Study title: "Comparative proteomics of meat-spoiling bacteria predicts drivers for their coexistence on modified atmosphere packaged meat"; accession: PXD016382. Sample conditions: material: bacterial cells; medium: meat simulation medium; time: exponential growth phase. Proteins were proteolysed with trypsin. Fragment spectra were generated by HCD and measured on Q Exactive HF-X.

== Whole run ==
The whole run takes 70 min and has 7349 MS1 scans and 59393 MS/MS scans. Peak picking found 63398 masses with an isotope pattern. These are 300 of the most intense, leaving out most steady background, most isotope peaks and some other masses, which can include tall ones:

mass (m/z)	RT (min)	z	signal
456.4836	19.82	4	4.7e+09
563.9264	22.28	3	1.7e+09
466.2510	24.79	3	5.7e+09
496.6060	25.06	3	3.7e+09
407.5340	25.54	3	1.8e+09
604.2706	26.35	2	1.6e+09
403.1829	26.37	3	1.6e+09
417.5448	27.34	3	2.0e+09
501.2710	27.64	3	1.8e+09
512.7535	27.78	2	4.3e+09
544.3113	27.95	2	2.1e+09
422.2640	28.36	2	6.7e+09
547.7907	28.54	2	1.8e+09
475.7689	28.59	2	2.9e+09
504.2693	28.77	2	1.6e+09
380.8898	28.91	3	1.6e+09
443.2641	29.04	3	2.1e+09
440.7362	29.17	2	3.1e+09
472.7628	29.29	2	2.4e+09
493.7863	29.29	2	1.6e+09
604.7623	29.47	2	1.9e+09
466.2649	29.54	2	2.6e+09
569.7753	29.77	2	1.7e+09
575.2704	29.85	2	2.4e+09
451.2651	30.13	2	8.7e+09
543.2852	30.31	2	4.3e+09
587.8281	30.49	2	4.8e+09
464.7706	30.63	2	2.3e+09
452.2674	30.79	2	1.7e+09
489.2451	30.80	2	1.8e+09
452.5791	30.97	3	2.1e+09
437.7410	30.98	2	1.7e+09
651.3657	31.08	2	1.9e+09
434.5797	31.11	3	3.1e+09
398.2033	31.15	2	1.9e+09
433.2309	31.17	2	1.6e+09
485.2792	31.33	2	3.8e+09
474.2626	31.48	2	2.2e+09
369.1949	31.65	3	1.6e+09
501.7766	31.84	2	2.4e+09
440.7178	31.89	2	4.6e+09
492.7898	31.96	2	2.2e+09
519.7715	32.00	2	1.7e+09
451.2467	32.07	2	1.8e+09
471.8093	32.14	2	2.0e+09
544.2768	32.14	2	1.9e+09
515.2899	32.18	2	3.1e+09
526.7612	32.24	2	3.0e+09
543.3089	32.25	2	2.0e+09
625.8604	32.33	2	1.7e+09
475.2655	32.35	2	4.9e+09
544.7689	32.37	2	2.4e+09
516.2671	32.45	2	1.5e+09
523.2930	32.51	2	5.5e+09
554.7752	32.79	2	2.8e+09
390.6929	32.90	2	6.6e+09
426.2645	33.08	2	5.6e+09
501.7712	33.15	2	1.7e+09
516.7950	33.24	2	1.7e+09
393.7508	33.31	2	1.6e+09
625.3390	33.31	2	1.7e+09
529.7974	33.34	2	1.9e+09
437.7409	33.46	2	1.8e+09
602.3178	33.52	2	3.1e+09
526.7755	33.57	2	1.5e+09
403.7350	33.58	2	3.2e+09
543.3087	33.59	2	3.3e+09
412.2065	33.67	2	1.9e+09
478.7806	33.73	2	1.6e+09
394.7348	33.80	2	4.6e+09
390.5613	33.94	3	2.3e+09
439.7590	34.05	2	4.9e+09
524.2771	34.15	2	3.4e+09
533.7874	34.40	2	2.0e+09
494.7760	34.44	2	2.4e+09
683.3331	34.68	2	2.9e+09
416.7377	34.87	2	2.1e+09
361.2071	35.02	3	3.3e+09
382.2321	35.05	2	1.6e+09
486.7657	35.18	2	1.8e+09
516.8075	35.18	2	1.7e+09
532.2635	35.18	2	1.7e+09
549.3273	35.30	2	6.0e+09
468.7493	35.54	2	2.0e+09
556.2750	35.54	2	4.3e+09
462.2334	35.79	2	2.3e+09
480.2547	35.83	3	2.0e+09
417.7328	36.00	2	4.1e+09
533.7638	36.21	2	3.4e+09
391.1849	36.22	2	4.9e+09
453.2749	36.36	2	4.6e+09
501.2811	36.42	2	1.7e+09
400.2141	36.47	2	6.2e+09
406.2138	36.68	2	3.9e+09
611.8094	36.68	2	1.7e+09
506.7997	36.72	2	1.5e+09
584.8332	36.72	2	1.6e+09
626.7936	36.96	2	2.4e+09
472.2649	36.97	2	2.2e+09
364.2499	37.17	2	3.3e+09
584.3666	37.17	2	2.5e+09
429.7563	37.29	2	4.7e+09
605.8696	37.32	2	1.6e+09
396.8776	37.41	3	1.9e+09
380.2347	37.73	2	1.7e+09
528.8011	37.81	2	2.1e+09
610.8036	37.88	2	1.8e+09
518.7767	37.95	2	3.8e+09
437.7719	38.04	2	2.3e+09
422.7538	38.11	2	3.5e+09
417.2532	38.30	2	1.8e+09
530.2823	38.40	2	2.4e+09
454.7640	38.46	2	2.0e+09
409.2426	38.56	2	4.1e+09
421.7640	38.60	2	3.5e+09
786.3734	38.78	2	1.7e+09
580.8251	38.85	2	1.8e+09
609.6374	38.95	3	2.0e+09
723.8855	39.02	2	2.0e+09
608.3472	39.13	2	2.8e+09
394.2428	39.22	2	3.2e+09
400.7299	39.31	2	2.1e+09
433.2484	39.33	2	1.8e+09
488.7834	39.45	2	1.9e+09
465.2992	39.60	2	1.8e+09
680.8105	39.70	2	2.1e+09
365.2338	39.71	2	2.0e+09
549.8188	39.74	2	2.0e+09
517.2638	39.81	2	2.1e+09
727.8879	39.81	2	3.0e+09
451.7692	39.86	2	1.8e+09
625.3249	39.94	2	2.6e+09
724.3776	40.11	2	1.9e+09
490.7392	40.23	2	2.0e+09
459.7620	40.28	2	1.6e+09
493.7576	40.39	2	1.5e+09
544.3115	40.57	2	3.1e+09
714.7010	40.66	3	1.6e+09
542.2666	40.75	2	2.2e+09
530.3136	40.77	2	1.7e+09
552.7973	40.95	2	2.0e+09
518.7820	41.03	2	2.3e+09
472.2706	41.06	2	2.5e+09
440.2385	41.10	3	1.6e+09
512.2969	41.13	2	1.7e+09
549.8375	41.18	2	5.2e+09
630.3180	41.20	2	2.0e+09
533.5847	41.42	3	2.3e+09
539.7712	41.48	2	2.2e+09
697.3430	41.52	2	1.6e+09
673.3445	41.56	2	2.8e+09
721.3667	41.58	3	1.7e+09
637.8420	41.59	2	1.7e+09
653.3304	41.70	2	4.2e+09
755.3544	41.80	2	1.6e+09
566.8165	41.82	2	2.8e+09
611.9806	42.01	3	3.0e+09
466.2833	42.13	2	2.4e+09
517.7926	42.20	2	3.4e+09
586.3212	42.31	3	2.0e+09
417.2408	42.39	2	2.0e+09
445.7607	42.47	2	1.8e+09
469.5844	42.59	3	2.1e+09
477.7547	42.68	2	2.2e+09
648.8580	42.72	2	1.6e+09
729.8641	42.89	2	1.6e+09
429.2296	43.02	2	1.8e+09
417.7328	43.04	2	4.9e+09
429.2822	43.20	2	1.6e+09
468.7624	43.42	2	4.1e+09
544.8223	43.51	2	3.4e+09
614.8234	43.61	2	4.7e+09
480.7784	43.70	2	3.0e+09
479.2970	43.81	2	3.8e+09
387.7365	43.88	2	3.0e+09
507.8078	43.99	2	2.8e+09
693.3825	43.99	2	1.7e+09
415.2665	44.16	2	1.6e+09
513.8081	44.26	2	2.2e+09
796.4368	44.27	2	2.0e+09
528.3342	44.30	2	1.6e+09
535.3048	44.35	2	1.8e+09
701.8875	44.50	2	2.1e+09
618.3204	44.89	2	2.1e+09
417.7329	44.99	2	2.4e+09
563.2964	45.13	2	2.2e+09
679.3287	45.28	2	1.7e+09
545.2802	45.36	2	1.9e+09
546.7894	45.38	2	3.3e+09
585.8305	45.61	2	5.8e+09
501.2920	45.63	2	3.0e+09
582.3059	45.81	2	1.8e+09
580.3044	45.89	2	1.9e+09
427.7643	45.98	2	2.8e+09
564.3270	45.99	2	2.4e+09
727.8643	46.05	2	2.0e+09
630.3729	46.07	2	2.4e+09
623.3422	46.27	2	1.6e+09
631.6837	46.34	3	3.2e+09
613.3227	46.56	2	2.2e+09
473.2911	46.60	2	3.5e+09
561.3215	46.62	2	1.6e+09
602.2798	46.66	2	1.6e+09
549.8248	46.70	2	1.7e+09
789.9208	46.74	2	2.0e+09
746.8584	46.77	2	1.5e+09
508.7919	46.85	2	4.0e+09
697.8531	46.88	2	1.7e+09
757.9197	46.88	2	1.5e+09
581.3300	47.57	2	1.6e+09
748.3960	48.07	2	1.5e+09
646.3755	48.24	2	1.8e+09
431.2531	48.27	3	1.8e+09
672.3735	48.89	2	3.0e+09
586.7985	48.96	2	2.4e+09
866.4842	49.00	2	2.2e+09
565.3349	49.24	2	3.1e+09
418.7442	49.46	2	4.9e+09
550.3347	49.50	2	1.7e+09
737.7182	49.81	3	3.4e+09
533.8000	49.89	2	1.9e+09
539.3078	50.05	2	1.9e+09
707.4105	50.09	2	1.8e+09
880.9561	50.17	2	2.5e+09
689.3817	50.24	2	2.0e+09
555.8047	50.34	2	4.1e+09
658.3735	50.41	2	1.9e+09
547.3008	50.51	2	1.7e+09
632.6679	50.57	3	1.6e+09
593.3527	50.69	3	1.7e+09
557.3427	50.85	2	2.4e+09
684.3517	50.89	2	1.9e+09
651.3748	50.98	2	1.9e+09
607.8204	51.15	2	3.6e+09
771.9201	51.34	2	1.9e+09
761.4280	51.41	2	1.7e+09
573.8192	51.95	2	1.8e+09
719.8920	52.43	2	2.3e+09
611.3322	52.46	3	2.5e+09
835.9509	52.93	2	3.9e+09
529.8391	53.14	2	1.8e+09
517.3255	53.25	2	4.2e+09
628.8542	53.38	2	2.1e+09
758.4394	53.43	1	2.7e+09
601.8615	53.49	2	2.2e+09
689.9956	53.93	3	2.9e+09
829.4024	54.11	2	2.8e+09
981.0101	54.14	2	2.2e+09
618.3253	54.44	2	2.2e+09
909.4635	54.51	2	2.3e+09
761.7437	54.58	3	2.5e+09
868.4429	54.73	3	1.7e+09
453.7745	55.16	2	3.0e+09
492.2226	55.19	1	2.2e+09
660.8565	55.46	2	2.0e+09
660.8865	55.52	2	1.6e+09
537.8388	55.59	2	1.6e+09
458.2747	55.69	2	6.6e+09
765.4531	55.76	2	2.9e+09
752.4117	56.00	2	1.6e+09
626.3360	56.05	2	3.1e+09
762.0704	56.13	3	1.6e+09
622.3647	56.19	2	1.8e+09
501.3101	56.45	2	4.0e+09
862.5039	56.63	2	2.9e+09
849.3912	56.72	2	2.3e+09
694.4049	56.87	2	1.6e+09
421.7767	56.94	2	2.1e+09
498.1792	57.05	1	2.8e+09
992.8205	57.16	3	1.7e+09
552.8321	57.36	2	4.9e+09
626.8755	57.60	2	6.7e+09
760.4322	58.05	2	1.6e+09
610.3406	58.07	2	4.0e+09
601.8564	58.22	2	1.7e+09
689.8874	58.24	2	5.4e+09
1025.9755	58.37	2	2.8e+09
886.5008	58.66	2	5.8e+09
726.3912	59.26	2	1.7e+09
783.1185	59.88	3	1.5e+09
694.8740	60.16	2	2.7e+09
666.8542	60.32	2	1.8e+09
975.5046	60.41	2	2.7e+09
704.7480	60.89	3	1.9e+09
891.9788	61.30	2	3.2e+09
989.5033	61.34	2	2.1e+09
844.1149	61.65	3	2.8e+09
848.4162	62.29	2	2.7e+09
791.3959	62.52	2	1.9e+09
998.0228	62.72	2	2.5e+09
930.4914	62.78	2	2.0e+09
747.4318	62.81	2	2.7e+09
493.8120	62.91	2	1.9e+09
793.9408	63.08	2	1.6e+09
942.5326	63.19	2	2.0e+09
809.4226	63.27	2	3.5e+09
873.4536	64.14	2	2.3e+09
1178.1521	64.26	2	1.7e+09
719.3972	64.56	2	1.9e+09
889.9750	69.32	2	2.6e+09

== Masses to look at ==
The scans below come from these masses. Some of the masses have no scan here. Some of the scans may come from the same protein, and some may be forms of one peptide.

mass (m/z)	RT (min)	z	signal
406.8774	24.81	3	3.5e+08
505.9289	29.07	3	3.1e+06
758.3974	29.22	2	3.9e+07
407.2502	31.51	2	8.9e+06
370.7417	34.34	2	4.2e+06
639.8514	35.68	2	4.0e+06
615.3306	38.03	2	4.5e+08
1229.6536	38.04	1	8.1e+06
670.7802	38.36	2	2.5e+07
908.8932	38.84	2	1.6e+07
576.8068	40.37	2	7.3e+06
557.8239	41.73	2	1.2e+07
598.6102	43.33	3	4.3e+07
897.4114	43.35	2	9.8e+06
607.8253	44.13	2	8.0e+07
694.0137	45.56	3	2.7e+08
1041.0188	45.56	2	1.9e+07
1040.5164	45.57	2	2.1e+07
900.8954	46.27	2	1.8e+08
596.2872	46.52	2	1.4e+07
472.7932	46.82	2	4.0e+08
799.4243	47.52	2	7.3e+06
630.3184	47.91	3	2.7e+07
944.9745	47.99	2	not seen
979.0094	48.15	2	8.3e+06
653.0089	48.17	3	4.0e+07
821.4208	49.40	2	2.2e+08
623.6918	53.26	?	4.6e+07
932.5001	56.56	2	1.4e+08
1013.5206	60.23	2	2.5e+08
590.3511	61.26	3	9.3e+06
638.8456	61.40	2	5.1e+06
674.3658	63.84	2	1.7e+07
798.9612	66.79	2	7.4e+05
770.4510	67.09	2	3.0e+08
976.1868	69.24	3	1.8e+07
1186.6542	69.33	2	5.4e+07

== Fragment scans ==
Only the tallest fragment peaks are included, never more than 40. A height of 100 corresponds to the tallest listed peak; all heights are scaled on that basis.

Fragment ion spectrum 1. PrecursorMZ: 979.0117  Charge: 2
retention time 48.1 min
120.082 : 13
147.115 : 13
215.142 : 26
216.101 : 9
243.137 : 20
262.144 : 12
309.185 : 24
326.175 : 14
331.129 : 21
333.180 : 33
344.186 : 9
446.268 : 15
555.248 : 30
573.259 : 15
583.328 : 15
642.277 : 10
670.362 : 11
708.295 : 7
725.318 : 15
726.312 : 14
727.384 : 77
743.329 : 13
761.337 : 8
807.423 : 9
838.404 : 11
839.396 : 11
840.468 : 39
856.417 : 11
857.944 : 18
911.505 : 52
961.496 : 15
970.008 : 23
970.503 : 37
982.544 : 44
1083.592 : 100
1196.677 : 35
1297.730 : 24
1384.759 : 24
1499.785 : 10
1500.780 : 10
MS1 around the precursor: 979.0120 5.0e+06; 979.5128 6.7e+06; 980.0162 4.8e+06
Peak labels:
147.115  y1
262.144  y2
333.180  y3
446.268  y4
583.328  y5
670.362  y6
727.384  y7
840.468  y8
911.505  y9
982.544  y10
1083.592  y11
1196.677  y12
1297.730  y13
1384.759  y14
1499.785  y15
807.423  y16++
857.944  y17++
243.137  b2
344.186  b3
573.259  b5
761.337  b7
326.175  b3-H2O
555.248  b5-H2O
642.277  b6-H2O
743.329  b7-H2O
856.417  b8-H2O
215.142  a2
970.008  parent-H2O++
970.503  parent-NH3++
216.101  int(TN)
331.129  int(TND)
1500.780  y15 isotope
Peptide call: ELTNDSTITAAIGSHIADK
Estimated confidence: 99%
Not ruled out: none

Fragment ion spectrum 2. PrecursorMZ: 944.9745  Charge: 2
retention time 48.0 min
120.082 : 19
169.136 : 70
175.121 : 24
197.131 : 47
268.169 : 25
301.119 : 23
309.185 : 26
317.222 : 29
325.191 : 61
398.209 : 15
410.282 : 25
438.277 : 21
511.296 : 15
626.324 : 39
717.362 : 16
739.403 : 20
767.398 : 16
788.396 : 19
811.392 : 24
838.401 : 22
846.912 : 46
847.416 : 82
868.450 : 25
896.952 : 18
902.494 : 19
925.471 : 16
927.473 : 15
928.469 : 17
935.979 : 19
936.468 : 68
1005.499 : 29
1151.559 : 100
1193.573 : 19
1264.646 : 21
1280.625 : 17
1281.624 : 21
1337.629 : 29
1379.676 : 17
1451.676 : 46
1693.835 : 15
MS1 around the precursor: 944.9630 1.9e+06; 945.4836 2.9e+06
Peak labels:
175.121  y1
767.398  y6
868.450  y7
1005.499  y8
1193.573  y10
1337.629  y12
1451.676  y13
811.392  y15++
846.912  y16++
197.131  b2
268.169  b3
325.191  b4
438.277  b5
838.401  y16-NH3++
169.136  a2
410.282  a5
936.468  parent-NH3++
120.082  imm F
847.416  y16++ isotope
Peptide call: PVAGINGSGMHTNMSLFR
Estimated confidence: 99%
Not ruled out: none

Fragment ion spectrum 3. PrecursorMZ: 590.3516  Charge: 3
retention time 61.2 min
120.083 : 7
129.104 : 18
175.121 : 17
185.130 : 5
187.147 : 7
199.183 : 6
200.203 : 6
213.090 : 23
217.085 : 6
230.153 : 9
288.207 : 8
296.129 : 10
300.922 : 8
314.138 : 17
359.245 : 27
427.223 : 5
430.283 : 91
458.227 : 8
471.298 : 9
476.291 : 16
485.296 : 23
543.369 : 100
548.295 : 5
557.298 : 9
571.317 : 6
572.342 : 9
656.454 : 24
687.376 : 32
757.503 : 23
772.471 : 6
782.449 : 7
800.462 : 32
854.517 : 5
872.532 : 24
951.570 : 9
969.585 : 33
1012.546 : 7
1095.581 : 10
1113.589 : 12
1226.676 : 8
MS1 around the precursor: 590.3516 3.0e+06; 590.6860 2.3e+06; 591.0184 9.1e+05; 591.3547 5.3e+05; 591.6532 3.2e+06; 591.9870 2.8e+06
Peak labels:
175.121  y1
288.207  y2
359.245  y3
430.283  y4
543.369  y5
656.454  y6
757.503  y7
872.532  y8
969.585  y9
485.296  y9++
230.153  b2
471.298  b5
572.342  b6
687.376  b7
800.462  b8
1012.546  b10
1113.589  b11
557.298  b11++
1226.676  b12
854.517  y8-H2O
951.570  y9-H2O
476.291  y9-H2O++
782.449  b8-H2O
1095.581  b11-H2O
548.295  b11-H2O++
772.471  a8
185.130  int(LA)
213.090  int(PD)
217.085  int(TD)
296.129  int(PDT-H2O)
314.138  int(PDT)
427.223  int(TDLP)
Peptide call: TKAGITDLPDTLLAAIR
Estimated confidence: 98%
Not ruled out: none

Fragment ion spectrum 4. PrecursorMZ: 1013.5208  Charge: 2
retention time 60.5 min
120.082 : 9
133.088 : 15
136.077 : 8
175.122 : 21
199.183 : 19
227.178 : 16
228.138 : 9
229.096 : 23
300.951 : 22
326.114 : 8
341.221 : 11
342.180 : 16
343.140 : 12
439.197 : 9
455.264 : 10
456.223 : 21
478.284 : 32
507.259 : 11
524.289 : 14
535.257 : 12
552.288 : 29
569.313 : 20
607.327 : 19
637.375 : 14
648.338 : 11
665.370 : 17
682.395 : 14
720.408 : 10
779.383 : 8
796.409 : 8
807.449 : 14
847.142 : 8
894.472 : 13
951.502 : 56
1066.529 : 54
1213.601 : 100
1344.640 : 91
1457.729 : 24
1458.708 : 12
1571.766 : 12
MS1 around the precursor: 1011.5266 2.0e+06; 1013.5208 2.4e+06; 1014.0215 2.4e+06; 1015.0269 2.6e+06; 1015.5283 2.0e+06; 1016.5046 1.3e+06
Peak labels:
175.122  y1
478.284  y4
607.327  y5
720.408  y6
807.449  y7
894.472  y8
951.502  y9
1066.529  y10
1213.601  y11
1344.640  y12
1457.729  y13
1571.766  y14
227.178  b2
341.221  b3
455.264  b4
569.313  b5
682.395  b6
552.288  b5-NH3
665.370  b6-NH3
796.409  b7-NH3
199.183  a2
228.138  int(LN)
229.096  int(NN)
342.180  int(LNN)
343.140  int(NNN)
456.223  int(LNNN)
120.082  imm F
Peptide call: LLNNNLMFDGSSIEGFVR
Estimated confidence: 99%
Not ruled out: none

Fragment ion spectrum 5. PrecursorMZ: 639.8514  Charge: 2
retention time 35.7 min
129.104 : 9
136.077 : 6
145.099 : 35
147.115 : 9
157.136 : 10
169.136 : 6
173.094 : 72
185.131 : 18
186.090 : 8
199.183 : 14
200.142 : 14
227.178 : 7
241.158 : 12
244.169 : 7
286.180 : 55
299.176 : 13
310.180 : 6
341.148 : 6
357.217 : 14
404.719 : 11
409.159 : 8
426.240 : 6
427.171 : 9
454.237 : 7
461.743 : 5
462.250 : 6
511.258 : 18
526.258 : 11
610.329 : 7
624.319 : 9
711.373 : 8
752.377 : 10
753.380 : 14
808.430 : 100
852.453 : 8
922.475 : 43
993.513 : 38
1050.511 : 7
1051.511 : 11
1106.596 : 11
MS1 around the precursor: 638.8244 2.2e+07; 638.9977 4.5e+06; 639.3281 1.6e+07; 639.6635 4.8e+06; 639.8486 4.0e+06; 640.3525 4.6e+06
Peak labels:
147.115  y1
310.180  y2
511.258  y4
610.329  y5
711.373  y6
808.430  y7
404.719  y7++
922.475  y8
461.743  y8++
993.513  y9
1106.596  y10
173.094  b2
286.180  b3
357.217  b4
129.104  y1-H2O
454.237  b5-NH3
145.099  a2
157.136  int(AL-CO)
185.131  int(AL)
186.090  int(AN)
299.176  int(LAN)
136.077  imm Y
Peptide call: TALANPTVNSYK
Estimated confidence: 90%
Not ruled out: none

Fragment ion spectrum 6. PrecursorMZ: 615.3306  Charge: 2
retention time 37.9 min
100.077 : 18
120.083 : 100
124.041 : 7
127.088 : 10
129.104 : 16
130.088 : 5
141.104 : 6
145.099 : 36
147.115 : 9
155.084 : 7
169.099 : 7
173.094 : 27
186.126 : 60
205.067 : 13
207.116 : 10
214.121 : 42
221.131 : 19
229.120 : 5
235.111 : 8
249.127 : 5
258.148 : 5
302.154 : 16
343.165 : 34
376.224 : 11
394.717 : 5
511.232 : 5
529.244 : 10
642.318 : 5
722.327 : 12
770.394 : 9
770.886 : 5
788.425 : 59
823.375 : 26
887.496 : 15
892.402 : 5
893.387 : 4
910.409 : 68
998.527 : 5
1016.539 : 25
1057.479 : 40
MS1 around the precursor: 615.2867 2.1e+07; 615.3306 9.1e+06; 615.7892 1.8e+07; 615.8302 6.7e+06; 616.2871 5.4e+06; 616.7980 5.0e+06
Peak labels:
147.115  y1
788.425  y7
394.717  y7++
887.496  y8
1016.539  y9
214.121  b2
343.165  b3
129.104  y1-H2O
130.088  y1-NH3
998.527  y9-H2O
186.126  a2
642.318  int(PTSQLD)
Peptide call: NVEVPTSQLDK
Estimated confidence: 90%
Not ruled out: none

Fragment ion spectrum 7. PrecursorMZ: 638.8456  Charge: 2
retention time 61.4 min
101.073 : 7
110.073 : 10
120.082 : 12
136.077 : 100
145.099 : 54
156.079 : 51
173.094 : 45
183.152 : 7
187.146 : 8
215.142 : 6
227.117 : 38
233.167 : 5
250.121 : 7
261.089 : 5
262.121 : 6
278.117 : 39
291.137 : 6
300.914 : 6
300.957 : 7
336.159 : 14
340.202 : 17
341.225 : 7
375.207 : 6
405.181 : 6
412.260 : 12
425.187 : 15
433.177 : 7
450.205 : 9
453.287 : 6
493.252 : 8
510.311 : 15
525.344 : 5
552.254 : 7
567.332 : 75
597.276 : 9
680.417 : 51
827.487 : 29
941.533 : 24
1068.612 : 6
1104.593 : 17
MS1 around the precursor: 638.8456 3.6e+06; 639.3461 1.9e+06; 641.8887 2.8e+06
Peak labels:
156.079  y1
227.117  y2
340.202  y3
453.287  y4
510.311  y5
567.332  y6
680.417  y7
827.487  y8
941.533  y9
1104.593  y10
173.094  b2
336.159  b3
450.205  b4
597.276  b5
433.177  b4-NH3
145.099  a2
250.121  int(YN-CO)
262.121  int(NF)
278.117  int(YN)
341.225  int(LGGL)
375.207  int(NFL)
425.187  int(YNF)
110.073  imm H
120.082  imm F
136.077  imm Y
Peptide call: TAYNFLGGLLAH
Estimated confidence: 99%
Not ruled out: none

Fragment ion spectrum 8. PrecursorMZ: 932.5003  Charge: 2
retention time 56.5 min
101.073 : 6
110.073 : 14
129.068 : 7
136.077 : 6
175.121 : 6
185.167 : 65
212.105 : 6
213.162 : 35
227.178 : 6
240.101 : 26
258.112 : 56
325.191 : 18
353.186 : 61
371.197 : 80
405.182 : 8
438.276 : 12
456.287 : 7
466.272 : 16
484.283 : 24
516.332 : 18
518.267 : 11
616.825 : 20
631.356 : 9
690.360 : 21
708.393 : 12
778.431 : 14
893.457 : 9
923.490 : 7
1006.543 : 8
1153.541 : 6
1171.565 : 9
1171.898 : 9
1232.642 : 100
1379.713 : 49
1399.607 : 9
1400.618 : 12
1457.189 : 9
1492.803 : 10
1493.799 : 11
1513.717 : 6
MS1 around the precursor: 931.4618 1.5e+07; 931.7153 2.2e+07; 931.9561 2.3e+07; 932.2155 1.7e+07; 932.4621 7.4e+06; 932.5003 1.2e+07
Peak labels: nothing assigned
Peptide call: no reliable match

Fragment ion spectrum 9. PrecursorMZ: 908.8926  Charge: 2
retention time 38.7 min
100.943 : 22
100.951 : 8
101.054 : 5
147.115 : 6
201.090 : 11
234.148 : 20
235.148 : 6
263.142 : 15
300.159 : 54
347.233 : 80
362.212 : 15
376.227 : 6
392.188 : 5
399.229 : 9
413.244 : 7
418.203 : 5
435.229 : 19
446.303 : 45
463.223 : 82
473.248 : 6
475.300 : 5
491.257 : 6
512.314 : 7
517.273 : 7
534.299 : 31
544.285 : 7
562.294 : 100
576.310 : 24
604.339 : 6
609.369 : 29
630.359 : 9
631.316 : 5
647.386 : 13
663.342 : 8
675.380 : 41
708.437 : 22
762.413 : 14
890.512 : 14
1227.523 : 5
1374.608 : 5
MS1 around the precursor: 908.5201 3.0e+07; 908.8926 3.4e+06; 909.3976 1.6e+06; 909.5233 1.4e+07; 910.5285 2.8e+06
Peak labels:
147.115  y1
234.148  y2
347.233  y3
1227.523  y11
Peptide call: GAENAFEDTSDEM[+15.9949]GLSK
Estimated confidence: 90%
Not ruled out: none

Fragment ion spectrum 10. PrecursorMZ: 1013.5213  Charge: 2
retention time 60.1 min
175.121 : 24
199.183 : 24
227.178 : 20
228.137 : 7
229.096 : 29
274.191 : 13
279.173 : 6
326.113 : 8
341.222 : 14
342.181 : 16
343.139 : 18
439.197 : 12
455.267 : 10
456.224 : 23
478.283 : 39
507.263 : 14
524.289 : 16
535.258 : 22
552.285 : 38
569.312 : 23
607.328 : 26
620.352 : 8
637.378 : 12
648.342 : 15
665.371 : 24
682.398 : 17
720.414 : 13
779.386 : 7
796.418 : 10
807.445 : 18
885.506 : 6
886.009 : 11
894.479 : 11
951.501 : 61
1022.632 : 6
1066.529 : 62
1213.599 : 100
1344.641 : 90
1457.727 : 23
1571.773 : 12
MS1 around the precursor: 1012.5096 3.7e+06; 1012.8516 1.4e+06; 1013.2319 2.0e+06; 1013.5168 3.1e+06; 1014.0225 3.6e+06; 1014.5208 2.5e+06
Same precursor as scan 4 and at about the same time. The peaks in common include that scan's y7, y8, y9, y10, y11, y12, y13 and y14.
Peak labels:
175.121  y1
274.191  y2
478.283  y4
607.328  y5
720.414  y6
807.445  y7
894.479  y8
951.501  y9
1066.529  y10
1213.599  y11
1344.641  y12
1457.727  y13
1571.773  y14
227.178  b2
341.222  b3
455.267  b4
569.312  b5
682.398  b6
552.285  b5-NH3
665.371  b6-NH3
796.418  b7-NH3
199.183  a2
228.137  int(LN)
229.096  int(NN)
342.181  int(LNN)
343.139  int(NNN)
456.224  int(LNNN)
Peptide call: LLNNNLMFDGSSIEGFVR
Estimated confidence: 99%
Not ruled out: none

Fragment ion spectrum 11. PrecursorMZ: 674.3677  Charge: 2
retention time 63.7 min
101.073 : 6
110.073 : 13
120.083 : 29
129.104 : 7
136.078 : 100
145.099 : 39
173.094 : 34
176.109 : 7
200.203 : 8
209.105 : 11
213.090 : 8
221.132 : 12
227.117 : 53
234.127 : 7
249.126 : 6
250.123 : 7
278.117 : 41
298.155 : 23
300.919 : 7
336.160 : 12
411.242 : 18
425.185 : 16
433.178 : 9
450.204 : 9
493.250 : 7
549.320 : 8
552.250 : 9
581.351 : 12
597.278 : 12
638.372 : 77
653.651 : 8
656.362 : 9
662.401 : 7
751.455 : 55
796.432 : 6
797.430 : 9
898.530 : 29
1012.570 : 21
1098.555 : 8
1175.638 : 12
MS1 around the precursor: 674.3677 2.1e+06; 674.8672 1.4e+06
Against scan 7, the neutral mass is about 71.04 Da heavier. The peaks in common include scan 7's b2, b3, b4 and b5. Moved by the same mass: scan 7's y1 to 227.117 (y2 here), y2 to 298.155 (y3 here), y3 to 411.242 (y4 here), y5 to 581.351 (y6 here), y6 to 638.372 (y7 here).
Peak labels:
227.117  y2
298.155  y3
411.242  y4
581.351  y6
638.372  y7
751.455  y8
898.530  y9
1012.570  y10
1175.638  y11
173.094  b2
336.160  b3
450.204  b4
597.278  b5
209.105  y2-H2O
433.178  b4-NH3
145.099  a2
250.123  int(YN-CO)
278.117  int(YN)
425.185  int(YNF)
110.073  imm H
120.083  imm F
136.078  imm Y
Peptide call: TAYNFLGGLLAHA
Estimated confidence: 99%
Not ruled out: none

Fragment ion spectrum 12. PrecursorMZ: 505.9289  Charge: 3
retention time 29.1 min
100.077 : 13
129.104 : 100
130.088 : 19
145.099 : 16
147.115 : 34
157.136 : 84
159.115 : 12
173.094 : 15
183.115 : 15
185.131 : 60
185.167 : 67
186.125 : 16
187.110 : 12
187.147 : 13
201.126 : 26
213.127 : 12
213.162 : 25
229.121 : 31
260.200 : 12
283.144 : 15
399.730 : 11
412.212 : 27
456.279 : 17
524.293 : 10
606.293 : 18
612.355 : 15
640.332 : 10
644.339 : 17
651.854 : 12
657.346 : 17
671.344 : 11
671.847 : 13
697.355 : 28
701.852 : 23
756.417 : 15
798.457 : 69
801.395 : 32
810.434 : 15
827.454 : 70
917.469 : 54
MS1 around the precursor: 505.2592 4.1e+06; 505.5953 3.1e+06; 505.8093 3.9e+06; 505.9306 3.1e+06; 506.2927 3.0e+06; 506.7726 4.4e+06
Peak labels:
147.115  y1
917.469  y8
644.339  y12++
701.852  y13++
229.121  b2
129.104  y1-H2O
130.088  y1-NH3
201.126  a2
Peptide call: LDANGKPTTELNDK
Estimated confidence: 90%
Not ruled out: none

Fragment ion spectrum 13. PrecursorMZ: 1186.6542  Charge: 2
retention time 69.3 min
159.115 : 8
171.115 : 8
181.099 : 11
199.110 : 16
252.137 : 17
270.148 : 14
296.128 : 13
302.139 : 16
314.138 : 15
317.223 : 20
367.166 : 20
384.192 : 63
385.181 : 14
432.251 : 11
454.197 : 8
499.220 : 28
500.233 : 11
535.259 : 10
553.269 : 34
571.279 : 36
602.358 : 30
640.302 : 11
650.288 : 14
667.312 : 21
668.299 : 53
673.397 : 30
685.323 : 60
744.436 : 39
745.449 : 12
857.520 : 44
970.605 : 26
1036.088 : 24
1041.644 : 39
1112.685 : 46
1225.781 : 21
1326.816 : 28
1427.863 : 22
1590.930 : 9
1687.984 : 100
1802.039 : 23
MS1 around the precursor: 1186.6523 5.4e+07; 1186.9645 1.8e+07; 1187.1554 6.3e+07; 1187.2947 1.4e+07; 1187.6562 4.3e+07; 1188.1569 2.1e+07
Peak labels:
317.223  y3
432.251  y4
602.358  y6
673.397  y7
744.436  y8
857.520  y9
970.605  y10
1041.644  y11
1112.685  y12
1326.816  y14
1427.863  y15
1590.930  y16
1687.984  y17
1802.039  y18
1036.088  y21++
302.139  b3
571.279  b6
685.323  b7
553.269  b6-H2O
667.312  b7-H2O
668.299  b7-NH3
159.115  a2
171.115  int(GL)
181.099  int(PT-H2O)
199.110  int(PT)
252.137  int(PTA-H2O)
270.148  int(PTA)
296.128  int(DPT-H2O)
314.138  int(DPT)
384.192  int(PTAN)
Peptide call: SVDPTANPYTTLAAILAAGLDGIK
Estimated confidence: 99%
Not ruled out: none

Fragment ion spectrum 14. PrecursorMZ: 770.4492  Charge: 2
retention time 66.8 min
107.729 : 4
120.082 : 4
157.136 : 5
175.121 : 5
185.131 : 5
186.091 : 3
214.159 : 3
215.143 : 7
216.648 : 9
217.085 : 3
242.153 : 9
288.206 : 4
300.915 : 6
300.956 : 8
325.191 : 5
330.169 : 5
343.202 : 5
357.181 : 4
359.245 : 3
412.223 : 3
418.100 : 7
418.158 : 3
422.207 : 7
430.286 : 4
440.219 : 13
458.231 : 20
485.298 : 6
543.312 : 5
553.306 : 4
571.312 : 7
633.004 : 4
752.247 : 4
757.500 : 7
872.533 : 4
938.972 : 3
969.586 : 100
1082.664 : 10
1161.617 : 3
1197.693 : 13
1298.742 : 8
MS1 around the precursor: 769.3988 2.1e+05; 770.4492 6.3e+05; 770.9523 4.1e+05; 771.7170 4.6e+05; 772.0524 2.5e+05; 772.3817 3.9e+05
Compared with scan 3, this peptide measures about 229.15 Da lighter. The peaks in common include scan 3's y1, y2, y3, y4, y7, y8, y9 and y9++. Moved by the same mass: scan 3's b5 to 242.153 (b3 here), b6 to 343.202 (b4 here), b7 to 458.231 (b5 here), b8 to 571.312 (b6 here).
Peak labels:
175.121  y1
288.206  y2
359.245  y3
430.286  y4
757.500  y7
872.533  y8
969.586  y9
485.298  y9++
1082.664  y10
1197.693  y11
1298.742  y12
242.153  b3
343.202  b4
458.231  b5
571.312  b6
325.191  b4-H2O
440.219  b5-H2O
553.306  b6-H2O
214.159  a3
157.136  int(LA-CO)
185.131  int(LA)
215.143  int(IT)
217.085  int(TD)
330.169  int(ITD)
Peptide call: AGITDLPDTLLAAIR
Estimated confidence: 99%
Not ruled out: none

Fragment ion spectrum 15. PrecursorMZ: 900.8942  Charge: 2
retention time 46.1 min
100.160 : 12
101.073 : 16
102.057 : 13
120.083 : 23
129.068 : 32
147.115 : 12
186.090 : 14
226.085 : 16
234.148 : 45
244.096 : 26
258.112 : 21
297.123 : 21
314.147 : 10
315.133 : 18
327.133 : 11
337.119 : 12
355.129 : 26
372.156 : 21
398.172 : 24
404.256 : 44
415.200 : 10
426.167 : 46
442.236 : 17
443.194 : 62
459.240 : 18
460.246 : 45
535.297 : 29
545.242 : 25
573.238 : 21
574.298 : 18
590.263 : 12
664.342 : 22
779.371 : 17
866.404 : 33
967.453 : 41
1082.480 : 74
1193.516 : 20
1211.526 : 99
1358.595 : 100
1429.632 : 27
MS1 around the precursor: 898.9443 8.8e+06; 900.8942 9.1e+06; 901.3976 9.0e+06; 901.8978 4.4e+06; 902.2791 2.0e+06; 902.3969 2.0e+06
Against scan 9, the neutral mass is about 16.00 Da lighter. Shared peaks include scan 9's y1 and y2. Moved by the same mass: that scan's y11 to 1211.526.
Peak labels:
147.115  y1
234.148  y2
404.256  y4
535.297  y5
664.342  y6
779.371  y7
866.404  y8
967.453  y9
1082.480  y10
1211.526  y11
1358.595  y12
1429.632  y13
129.068  b2
258.112  b3
372.156  b4
443.194  b5
590.263  b6
1193.516  y11-H2O
355.129  b4-NH3
426.167  b5-NH3
573.238  b6-NH3
101.073  a2
415.200  a5
186.090  int(NA)
226.085  int(EN-H2O)
244.096  int(EN)
297.123  int(AEN-H2O)
315.133  int(AEN)
102.057  imm E
120.083  imm F
Peptide call: GAENAFEDTSDEMGLSK
Estimated confidence: 99%
Not ruled out: none

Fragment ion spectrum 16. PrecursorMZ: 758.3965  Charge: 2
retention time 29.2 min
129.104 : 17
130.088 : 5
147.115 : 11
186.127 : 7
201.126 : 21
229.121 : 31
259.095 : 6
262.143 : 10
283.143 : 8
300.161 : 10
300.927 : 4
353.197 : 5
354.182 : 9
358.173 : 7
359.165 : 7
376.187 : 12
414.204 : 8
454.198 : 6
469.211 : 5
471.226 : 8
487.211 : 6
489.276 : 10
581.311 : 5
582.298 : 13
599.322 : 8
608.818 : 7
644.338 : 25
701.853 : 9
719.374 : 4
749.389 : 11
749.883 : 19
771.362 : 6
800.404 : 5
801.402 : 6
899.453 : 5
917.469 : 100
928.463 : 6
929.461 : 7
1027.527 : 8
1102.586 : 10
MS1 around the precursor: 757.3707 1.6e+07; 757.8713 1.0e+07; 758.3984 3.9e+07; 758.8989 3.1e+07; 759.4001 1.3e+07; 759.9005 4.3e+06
The same neutral mass as scan 12, in a different charge state and at about the same time. Recurring here: that scan's b2, y1, y8, y12++ and y13++.
Peak labels:
147.115  y1
262.143  y2
376.187  y3
489.276  y4
917.469  y8
1102.586  y10
608.818  y11++
644.338  y12++
701.853  y13++
229.121  b2
300.161  b3
414.204  b4
471.226  b5
599.322  b6
1027.527  b10
129.104  y1-H2O
130.088  y1-NH3
358.173  y3-H2O
899.453  y8-H2O
454.198  b5-NH3
581.311  b6-H2O
582.298  b6-NH3
201.126  a2
749.389  parent-H2O++
749.883  parent-NH3++
186.127  int(GK)
Peptide call: LDANGKPTTELNDK
Estimated confidence: 99%
Not ruled out: none

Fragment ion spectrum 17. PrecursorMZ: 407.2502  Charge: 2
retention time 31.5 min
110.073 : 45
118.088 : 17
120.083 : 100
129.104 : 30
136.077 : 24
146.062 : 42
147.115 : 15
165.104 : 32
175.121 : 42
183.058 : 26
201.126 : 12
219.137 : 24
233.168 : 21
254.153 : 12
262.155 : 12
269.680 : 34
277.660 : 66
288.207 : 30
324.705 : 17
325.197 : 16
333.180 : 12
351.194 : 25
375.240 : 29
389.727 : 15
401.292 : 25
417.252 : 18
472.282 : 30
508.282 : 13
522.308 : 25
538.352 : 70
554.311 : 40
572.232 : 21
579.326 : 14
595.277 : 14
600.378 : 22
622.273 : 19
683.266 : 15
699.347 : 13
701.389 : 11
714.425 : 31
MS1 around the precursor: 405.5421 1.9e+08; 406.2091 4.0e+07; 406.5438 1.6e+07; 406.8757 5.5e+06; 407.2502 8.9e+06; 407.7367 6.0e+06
Peak labels:
175.121  y1
288.207  y2
375.240  y3
472.282  y4
508.282  b5-H2O
201.126  a2
Peptide call: EVLPSIR
Estimated confidence: 65%
Not ruled out: none

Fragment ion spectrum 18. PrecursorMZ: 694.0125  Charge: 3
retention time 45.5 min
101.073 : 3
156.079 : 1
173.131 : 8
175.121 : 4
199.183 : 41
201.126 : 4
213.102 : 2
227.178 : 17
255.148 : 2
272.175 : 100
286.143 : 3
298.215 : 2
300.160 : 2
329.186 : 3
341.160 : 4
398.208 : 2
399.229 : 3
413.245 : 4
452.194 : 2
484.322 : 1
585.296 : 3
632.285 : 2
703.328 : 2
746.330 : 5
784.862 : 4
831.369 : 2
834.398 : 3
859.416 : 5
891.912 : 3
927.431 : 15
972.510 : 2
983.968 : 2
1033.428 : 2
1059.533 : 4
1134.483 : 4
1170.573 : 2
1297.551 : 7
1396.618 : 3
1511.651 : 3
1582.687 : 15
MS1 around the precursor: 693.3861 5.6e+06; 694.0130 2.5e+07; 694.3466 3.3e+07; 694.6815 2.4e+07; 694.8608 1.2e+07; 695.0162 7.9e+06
Peak labels:
175.121  y1
272.175  y2
703.328  y12++
784.862  y13++
834.398  y14++
891.912  y15++
927.431  y16++
983.968  y17++
227.178  b2
298.215  b3
413.245  b4
255.148  y2-NH3
199.183  a2
286.143  int(ADV)
300.160  int(IAD)
399.229  int(IADV)
Peptide call: LIADVYTSDREPFEGDPR
Estimated confidence: 90%
Not ruled out: none

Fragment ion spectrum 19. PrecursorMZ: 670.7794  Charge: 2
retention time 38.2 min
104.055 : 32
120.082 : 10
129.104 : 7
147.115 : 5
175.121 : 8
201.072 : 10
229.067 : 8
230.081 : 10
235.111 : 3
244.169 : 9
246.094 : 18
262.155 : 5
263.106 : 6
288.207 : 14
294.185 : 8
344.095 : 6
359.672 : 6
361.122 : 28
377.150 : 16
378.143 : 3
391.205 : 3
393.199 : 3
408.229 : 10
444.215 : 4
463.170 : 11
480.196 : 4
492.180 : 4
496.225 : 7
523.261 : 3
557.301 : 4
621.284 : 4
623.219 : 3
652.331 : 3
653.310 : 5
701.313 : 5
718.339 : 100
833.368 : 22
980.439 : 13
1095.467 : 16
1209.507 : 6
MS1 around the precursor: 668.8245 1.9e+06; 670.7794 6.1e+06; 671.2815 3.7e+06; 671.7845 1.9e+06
Peak labels:
175.121  y1
262.155  y2
393.199  y3
621.284  y5
718.339  y6
359.672  y6++
833.368  y7
980.439  y8
1095.467  y9
1209.507  y10
246.094  b2
361.122  b3
623.219  b5
701.313  y6-NH3
229.067  b2-NH3
344.095  b3-NH3
230.081  int(ND)
235.111  int(DF-CO)
263.106  int(DF)
377.150  int(NDF)
492.180  int(NDFD)
104.055  imm M
120.082  imm F
Peptide call: MNDFDPNNMSR
Estimated confidence: 99%
Not ruled out: none

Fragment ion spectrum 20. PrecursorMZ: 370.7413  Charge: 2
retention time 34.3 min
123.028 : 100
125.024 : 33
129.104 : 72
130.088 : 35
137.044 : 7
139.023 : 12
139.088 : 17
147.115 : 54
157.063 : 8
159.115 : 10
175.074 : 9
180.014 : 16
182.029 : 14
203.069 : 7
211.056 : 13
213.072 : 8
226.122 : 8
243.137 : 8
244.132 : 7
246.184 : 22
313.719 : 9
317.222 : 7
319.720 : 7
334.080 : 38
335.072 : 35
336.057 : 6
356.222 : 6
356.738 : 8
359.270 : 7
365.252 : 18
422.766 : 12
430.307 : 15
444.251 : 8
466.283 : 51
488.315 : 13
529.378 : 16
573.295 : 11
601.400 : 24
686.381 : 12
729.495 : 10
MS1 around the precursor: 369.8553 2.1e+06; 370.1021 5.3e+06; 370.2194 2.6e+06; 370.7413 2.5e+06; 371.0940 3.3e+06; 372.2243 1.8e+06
Peak labels:
147.115  y1
317.222  y3
430.307  y4
529.378  y5
313.719  y6++
129.104  y1-H2O
130.088  y1-NH3
Peptide call: NPVILGK
Estimated confidence: 99%
Not ruled out: none

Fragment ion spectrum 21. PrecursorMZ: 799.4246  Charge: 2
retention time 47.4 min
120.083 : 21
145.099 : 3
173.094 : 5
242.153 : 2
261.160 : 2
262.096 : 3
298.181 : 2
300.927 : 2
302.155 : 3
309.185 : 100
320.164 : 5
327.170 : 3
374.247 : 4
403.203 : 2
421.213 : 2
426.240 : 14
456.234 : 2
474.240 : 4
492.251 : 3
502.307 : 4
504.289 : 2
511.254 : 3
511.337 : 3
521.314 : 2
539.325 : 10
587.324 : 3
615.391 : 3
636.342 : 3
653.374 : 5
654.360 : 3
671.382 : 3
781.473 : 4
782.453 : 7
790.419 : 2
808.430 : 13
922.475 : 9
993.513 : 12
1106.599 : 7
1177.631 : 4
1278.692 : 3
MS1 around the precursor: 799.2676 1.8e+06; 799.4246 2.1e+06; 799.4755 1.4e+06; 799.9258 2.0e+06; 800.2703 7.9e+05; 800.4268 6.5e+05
Compared with scan 5, the neutral mass is about 319.15 Da heavier. Shared peaks include scan 5's b2, y4, y7, y8, y9 and y10.
Peak labels:
511.254  y4
808.430  y7
922.475  y8
993.513  y9
1106.599  y10
1177.631  y11
1278.692  y12
173.094  b2
320.164  b3
421.213  b4
492.251  b5
790.419  b8
302.155  b3-H2O
403.203  b4-H2O
474.240  b5-H2O
587.324  b6-H2O
145.099  a2
298.181  int(PTV)
120.083  imm F
Peptide call: TAFTALANPTVNSYK
Estimated confidence: 99%
Not ruled out: none

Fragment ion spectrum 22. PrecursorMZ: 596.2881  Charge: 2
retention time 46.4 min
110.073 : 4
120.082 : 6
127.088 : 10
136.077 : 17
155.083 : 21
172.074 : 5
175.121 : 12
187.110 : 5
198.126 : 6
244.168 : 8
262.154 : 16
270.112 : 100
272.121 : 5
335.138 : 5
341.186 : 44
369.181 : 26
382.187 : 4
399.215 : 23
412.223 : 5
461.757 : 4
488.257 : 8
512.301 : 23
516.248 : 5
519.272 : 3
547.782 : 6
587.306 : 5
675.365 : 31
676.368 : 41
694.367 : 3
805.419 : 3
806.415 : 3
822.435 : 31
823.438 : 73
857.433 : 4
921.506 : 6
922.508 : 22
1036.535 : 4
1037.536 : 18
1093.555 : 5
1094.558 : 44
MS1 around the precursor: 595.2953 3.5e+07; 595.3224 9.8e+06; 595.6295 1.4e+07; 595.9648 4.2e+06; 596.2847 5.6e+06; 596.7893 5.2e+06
Peak labels:
244.168  y2
694.367  y6
857.433  y7
172.074  b2
335.138  b3
120.082  imm F
136.077  imm Y
Peptide call: NGYYATFMPK
Estimated confidence: 50%
Not ruled out: none

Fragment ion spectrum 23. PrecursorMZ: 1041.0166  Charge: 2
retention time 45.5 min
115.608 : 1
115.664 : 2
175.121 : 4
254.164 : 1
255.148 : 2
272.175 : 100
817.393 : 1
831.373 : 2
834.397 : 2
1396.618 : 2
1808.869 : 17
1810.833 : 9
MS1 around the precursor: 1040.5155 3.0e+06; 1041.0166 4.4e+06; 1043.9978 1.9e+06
Peak labels:
175.121  y1
272.175  y2
817.393  y7
834.397  y14++
1808.869  b16
254.164  y2-H2O
255.148  y2-NH3
Peptide call: LIADVYTSDREPFEGDPR selected as M+1
Estimated confidence: 60%
Not ruled out: none

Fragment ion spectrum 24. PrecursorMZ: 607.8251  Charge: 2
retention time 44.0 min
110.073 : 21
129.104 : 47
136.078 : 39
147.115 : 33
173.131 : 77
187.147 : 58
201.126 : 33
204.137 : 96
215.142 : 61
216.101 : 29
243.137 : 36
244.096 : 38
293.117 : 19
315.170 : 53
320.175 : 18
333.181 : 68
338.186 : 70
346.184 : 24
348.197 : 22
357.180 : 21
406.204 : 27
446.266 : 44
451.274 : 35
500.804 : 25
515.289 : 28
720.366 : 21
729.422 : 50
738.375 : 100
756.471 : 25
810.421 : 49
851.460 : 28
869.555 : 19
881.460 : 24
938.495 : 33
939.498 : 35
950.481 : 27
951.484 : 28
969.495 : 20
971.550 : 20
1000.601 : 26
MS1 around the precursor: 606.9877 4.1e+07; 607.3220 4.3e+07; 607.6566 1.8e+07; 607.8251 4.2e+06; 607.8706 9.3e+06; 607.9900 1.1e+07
Peak labels:
147.115  y1
729.422  y7
971.550  y9
244.096  b2
357.180  b3
129.104  y1-H2O
216.101  a2
Peptide call: NELEPLASVDK
Estimated confidence: 90%
Not ruled out: none
Probable co-eluting peptide: LSHISTGGGASLEYLEGK, charge 3, m/z 606.99; its peaks: b2 201.126, y2 204.137, y3 333.181, b3 338.186, y4 446.266, b4 451.274, y6 738.375, b9 810.421, y7 851.460, b10 881.460, y8 938.495

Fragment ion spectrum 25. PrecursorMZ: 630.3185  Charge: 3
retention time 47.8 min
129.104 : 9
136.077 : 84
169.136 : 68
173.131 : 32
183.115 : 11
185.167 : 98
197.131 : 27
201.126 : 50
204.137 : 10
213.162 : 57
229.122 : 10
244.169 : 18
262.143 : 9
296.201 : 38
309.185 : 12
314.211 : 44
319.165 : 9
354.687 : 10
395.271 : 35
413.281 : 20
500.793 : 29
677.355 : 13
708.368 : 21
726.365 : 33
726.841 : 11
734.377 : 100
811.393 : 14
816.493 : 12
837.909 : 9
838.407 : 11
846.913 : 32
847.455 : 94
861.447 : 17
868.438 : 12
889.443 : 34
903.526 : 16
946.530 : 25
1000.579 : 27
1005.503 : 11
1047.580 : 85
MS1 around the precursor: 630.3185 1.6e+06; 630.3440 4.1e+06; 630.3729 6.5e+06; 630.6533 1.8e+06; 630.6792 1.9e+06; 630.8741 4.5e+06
The same neutral mass as scan 2, at another charge and at about the same time. The peaks in common include scan 2's b2, y7, y8, y15++ and y16++.
Peak labels:
868.438  y7
1005.503  y8
811.393  y15++
846.913  y16++
197.131  b2
837.909  y16-H2O++
838.407  y16-NH3++
169.136  a2
Peptide call: PVAGINGSGMHTNMSLFR
Estimated confidence: 60%
Not ruled out: none

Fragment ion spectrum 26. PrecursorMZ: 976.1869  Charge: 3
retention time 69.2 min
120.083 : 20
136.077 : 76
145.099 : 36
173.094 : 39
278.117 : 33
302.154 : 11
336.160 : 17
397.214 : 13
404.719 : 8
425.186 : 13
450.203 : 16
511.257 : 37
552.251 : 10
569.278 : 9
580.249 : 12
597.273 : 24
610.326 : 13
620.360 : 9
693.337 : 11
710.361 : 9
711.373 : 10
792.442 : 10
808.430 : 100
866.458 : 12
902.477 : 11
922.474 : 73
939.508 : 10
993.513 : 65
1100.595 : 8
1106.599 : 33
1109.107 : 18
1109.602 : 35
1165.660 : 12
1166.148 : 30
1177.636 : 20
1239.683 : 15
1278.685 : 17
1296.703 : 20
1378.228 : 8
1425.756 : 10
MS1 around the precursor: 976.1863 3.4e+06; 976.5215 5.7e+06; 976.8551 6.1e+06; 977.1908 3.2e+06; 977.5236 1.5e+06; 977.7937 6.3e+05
Compared with scan 21, the neutral mass is about 1328.70 Da heavier. The peaks in common include scan 21's b2, y4, y7, y8, y9, y10, y11 and y12.
Peak labels:
397.214  y3
511.257  y4
610.326  y5
711.373  y6
808.430  y7
404.719  y7++
922.474  y8
993.513  y9
1106.599  y10
1177.636  y11
1278.685  y12
1425.756  y13
1109.107  y22++
173.094  b2
336.160  b3
450.203  b4
597.273  b5
710.361  b6
1100.595  y22-NH3++
580.249  b5-NH3
693.337  b6-NH3
866.458  b17-H2O++
902.477  b18-NH3++
145.099  a2
569.278  a5
278.117  int(YN)
425.186  int(YNF)
120.083  imm F
136.077  imm Y
1109.602  y22++ isotope
Peptide call: TAYNFLGGLLAHATAFTALANPTVNSYK
Estimated confidence: 99%
Not ruled out: none

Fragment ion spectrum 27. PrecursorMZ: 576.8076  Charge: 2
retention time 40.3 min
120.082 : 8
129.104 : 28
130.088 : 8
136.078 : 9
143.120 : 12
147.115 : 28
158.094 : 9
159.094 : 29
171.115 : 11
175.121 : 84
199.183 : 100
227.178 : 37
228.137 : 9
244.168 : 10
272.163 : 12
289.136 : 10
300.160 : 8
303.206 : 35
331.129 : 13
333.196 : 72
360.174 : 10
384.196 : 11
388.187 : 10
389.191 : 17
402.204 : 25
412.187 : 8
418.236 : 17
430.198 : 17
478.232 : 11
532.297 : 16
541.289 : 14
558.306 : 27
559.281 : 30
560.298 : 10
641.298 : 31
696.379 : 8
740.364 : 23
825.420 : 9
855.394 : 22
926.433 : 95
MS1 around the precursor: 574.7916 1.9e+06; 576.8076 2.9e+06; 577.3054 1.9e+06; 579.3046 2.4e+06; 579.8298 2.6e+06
Peak labels:
175.121  y1
478.232  y4
641.298  y5
740.364  y6
855.394  y7
926.433  y8
227.178  b2
158.094  y1-NH3
199.183  a2
300.160  int(IAD)
136.078  imm Y
Peptide call: LIADVYTSDR
Estimated confidence: 99%
Not ruled out: none

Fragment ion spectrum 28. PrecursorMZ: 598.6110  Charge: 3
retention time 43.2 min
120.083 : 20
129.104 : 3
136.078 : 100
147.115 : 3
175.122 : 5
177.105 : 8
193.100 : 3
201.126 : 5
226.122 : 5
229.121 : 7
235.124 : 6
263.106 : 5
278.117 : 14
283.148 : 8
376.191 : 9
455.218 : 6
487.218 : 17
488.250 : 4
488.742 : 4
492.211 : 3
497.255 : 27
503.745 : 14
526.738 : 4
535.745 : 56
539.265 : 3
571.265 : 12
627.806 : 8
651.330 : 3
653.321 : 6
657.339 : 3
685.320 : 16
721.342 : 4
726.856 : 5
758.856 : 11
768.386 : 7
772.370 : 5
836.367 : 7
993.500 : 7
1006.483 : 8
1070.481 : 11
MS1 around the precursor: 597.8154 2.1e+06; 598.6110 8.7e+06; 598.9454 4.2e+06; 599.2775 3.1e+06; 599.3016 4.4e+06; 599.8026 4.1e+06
Peak labels:
175.122  y1
721.342  y6
836.367  y7
487.218  y8++
1070.481  y9
535.745  y9++
571.265  y10++
627.806  y11++
685.320  y12++
758.856  y13++
278.117  b3
657.339  y6-CH4SO
772.370  y7-CH4SO
455.218  y8-CH4SO++
1006.483  y9-CH4SO
503.745  y9-CH4SO++
526.738  y9-H2O++
539.265  y10-CH4SO++
653.321  y12-CH4SO++
726.856  y13-CH4SO++
201.126  int(DL-CO)
229.121  int(DL)
235.124  int(PH)
263.106  int(FD)
376.191  int(FDL)
120.083  imm F
136.078  imm Y
Peptide call: GGYFDLAPHDM[+15.9949]GENVR
Estimated confidence: 99%
Not ruled out: none

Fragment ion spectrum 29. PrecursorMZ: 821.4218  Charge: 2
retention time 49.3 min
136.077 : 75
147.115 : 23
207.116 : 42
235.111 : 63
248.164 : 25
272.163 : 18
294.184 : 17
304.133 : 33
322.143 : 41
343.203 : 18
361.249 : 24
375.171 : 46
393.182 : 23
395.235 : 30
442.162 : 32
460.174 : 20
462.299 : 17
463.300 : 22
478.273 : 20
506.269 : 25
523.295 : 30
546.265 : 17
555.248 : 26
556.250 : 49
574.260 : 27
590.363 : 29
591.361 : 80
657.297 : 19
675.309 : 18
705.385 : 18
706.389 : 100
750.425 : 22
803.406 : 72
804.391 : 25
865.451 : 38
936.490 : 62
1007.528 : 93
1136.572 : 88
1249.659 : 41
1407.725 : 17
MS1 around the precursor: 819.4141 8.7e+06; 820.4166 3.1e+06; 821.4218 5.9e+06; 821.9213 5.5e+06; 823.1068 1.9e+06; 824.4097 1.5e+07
Peak labels:
147.115  y1
294.184  y2
395.235  y3
523.295  y4
750.425  y6
865.451  y7
936.490  y8
1007.528  y9
1136.572  y10
1249.659  y11
1407.725  y13
235.111  b2
322.143  b3
393.182  b4
506.269  b5
304.133  b3-H2O
375.171  b4-H2O
207.116  a2
478.273  a5
272.163  int(SAL)
343.203  int(IQT)
136.077  imm Y
Peptide call: YASALEAADNIQTFK
Estimated confidence: 99%
Not ruled out: none

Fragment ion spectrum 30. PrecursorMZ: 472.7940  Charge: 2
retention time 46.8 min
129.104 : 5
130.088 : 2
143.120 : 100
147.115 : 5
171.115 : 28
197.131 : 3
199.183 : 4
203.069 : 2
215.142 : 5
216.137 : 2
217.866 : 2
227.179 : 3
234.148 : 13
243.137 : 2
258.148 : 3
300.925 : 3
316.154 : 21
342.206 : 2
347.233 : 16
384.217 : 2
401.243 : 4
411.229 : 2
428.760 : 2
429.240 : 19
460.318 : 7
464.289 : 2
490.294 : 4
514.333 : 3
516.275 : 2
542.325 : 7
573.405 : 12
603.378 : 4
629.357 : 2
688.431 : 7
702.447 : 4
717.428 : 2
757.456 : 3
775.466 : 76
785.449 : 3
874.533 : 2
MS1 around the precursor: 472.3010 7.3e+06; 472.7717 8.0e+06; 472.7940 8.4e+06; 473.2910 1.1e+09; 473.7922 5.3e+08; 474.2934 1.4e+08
Peak labels:
147.115  y1
490.294  y4
603.378  y5
702.447  y6
243.137  b2
342.206  b3
129.104  y1-H2O
130.088  y1-NH3
258.148  y2-H2O
215.142  a2
Peptide call: EIVLTLEK
Estimated confidence: 90%
Not ruled out: none
Probable co-eluting peptide: AVSDLLLSK, charge 2, m/z 473.29; its peaks: b2 171.115, y2 234.148, y3 347.233, y4 460.318, y5 573.405, y6 688.431, y7 775.466, y8 874.533

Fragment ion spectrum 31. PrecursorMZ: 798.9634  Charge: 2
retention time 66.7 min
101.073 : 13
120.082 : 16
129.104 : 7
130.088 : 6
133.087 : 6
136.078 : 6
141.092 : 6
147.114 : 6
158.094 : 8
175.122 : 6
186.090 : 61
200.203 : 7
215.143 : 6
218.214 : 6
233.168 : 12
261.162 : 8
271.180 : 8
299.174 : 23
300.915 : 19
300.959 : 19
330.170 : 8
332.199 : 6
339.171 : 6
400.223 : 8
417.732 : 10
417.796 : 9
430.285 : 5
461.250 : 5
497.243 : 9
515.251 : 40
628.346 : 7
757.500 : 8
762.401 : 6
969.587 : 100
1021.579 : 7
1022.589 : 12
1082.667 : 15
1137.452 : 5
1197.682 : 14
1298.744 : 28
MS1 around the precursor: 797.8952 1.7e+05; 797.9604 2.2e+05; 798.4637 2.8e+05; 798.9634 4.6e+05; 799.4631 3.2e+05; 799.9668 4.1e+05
Relative to scan 14, this peptide measures about 57.03 Da heavier. Recurring here: scan 14's y1, y4, y7, y9, y10 and y12. Shifted by that mass: that scan's b3 to 299.174, b4 to 400.223, b5 to 515.251.
Peak labels:
175.122  y1
430.285  y4
757.500  y7
969.587  y9
1082.667  y10
1298.744  y12
186.090  b2
299.174  b3
400.223  b4
515.251  b5
497.243  b5-H2O
101.073  a1
158.094  a2
271.180  a3
215.143  int(IT)
330.170  int(ITD)
Peptide call: [+57.0215]-AGITDLPDTLLAAIR
Estimated confidence: 75%
Not ruled out: none

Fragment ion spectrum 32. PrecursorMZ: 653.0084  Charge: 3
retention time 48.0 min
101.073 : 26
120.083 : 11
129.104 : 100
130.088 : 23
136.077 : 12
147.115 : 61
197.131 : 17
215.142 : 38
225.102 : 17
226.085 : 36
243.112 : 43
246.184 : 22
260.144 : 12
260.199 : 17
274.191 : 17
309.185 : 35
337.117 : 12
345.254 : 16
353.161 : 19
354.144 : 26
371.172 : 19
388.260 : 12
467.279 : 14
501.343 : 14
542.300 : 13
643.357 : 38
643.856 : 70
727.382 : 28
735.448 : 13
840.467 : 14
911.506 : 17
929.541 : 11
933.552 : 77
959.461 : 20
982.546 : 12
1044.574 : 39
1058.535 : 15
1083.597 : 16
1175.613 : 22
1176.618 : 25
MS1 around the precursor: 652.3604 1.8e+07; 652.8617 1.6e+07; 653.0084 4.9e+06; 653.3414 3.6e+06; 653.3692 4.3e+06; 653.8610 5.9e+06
The same neutral mass as scan 1, in a different charge state and at about the same time. The peaks in common include scan 1's y1, y7, y8, y9, y10 and y11.
Peak labels:
147.115  y1
727.382  y7
840.467  y8
911.506  y9
982.546  y10
1083.597  y11
542.300  y11++
129.104  y1-H2O
130.088  y1-NH3
215.142  a2
Peptide call: ELTNDSTITAAIGSHIADK
Estimated confidence: 90%
Not ruled out: none
Probable co-eluting peptide: QNQPTSFLQIK, charge 2, m/z 652.36; its peaks: b2 243.112, y2 260.199, b3 371.172, y3 388.260, y4 501.343, y6 735.448, y8 933.552

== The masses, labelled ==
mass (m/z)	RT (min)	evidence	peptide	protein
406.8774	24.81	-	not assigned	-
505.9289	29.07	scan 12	LDANGKPTTELNDK	glnA
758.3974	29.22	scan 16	LDANGKPTTELNDK	glnA
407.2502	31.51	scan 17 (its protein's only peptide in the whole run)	EVLPSIR (uncertain)	Phage antirepressor KilAC domain-containing protein (A0AAW8RCM0), if the peptide is right (rests on one peptide)
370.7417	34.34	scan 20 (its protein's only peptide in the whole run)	NPVILGK	anmK (rests on one peptide)
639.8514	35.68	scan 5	TALANPTVNSYK	glnA
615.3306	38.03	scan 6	NVEVPTSQLDK	glnA
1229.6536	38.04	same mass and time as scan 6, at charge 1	NVEVPTSQLDK	glnA
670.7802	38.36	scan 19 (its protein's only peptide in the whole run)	MNDFDPNNMSR	Peptidoglycan-binding protein LysM (A0A9Q3SZ55) (rests on one peptide)
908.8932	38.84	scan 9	GAENAFEDTSDEM[+15.9949]GLSK	glnA
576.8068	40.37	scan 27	LIADVYTSDR	glnA
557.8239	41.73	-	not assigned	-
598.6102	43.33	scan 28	GGYFDLAPHDM[+15.9949]GENVR	glnA
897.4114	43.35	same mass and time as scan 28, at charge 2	GGYFDLAPHDM[+15.9949]GENVR	glnA
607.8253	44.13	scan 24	NELEPLASVDK	glnA
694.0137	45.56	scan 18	LIADVYTSDREPFEGDPR	glnA
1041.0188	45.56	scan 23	LIADVYTSDREPFEGDPR selected as M+1 (uncertain)	glnA, if the peptide is right
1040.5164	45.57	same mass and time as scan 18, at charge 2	LIADVYTSDREPFEGDPR	glnA
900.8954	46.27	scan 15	GAENAFEDTSDEMGLSK	glnA
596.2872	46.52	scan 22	NGYYATFMPK (uncertain)	glnA, if the peptide is right
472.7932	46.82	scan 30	EIVLTLEK	glnA
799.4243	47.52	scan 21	TAFTALANPTVNSYK	glnA
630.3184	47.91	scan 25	PVAGINGSGMHTNMSLFR (uncertain)	glnA, if the peptide is right
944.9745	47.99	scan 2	PVAGINGSGMHTNMSLFR	glnA
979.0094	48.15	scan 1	ELTNDSTITAAIGSHIADK	glnA
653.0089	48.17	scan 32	ELTNDSTITAAIGSHIADK	glnA
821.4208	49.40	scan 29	YASALEAADNIQTFK	glnA
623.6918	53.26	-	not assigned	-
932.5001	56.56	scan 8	not assigned	-
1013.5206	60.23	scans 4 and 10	LLNNNLMFDGSSIEGFVR	glnA
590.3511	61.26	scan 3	TKAGITDLPDTLLAAIR	glnA
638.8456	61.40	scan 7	TAYNFLGGLLAH	glnA
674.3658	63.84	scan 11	TAYNFLGGLLAHA	glnA
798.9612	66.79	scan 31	[+57.0215]-AGITDLPDTLLAAIR (uncertain)	glnA, if the peptide is right
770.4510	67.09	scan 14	AGITDLPDTLLAAIR	glnA
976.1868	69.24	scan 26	TAYNFLGGLLAHATAFTALANPTVNSYK	glnA
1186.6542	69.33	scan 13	SVDPTANPYTTLAAILAAGLDGIK	glnA

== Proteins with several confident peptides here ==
- Scans 1, 2, 3, 4, 5, 6, 7, 9, 10, 11, 12, 13, 14, 15, 16, 18, 21, 24, 26, 27, 28, 29, 30 and 32: 20 peptides of Glutamine synthetase (glnA, A0A9Q3XSG2). These scans cover residues 36-64, 96-113, 144-173, 175-182, 205-219, 239-301, 340-374 and 385-420 of its 448 residues. Scans 22, 23, 25 and 31 may belong here too.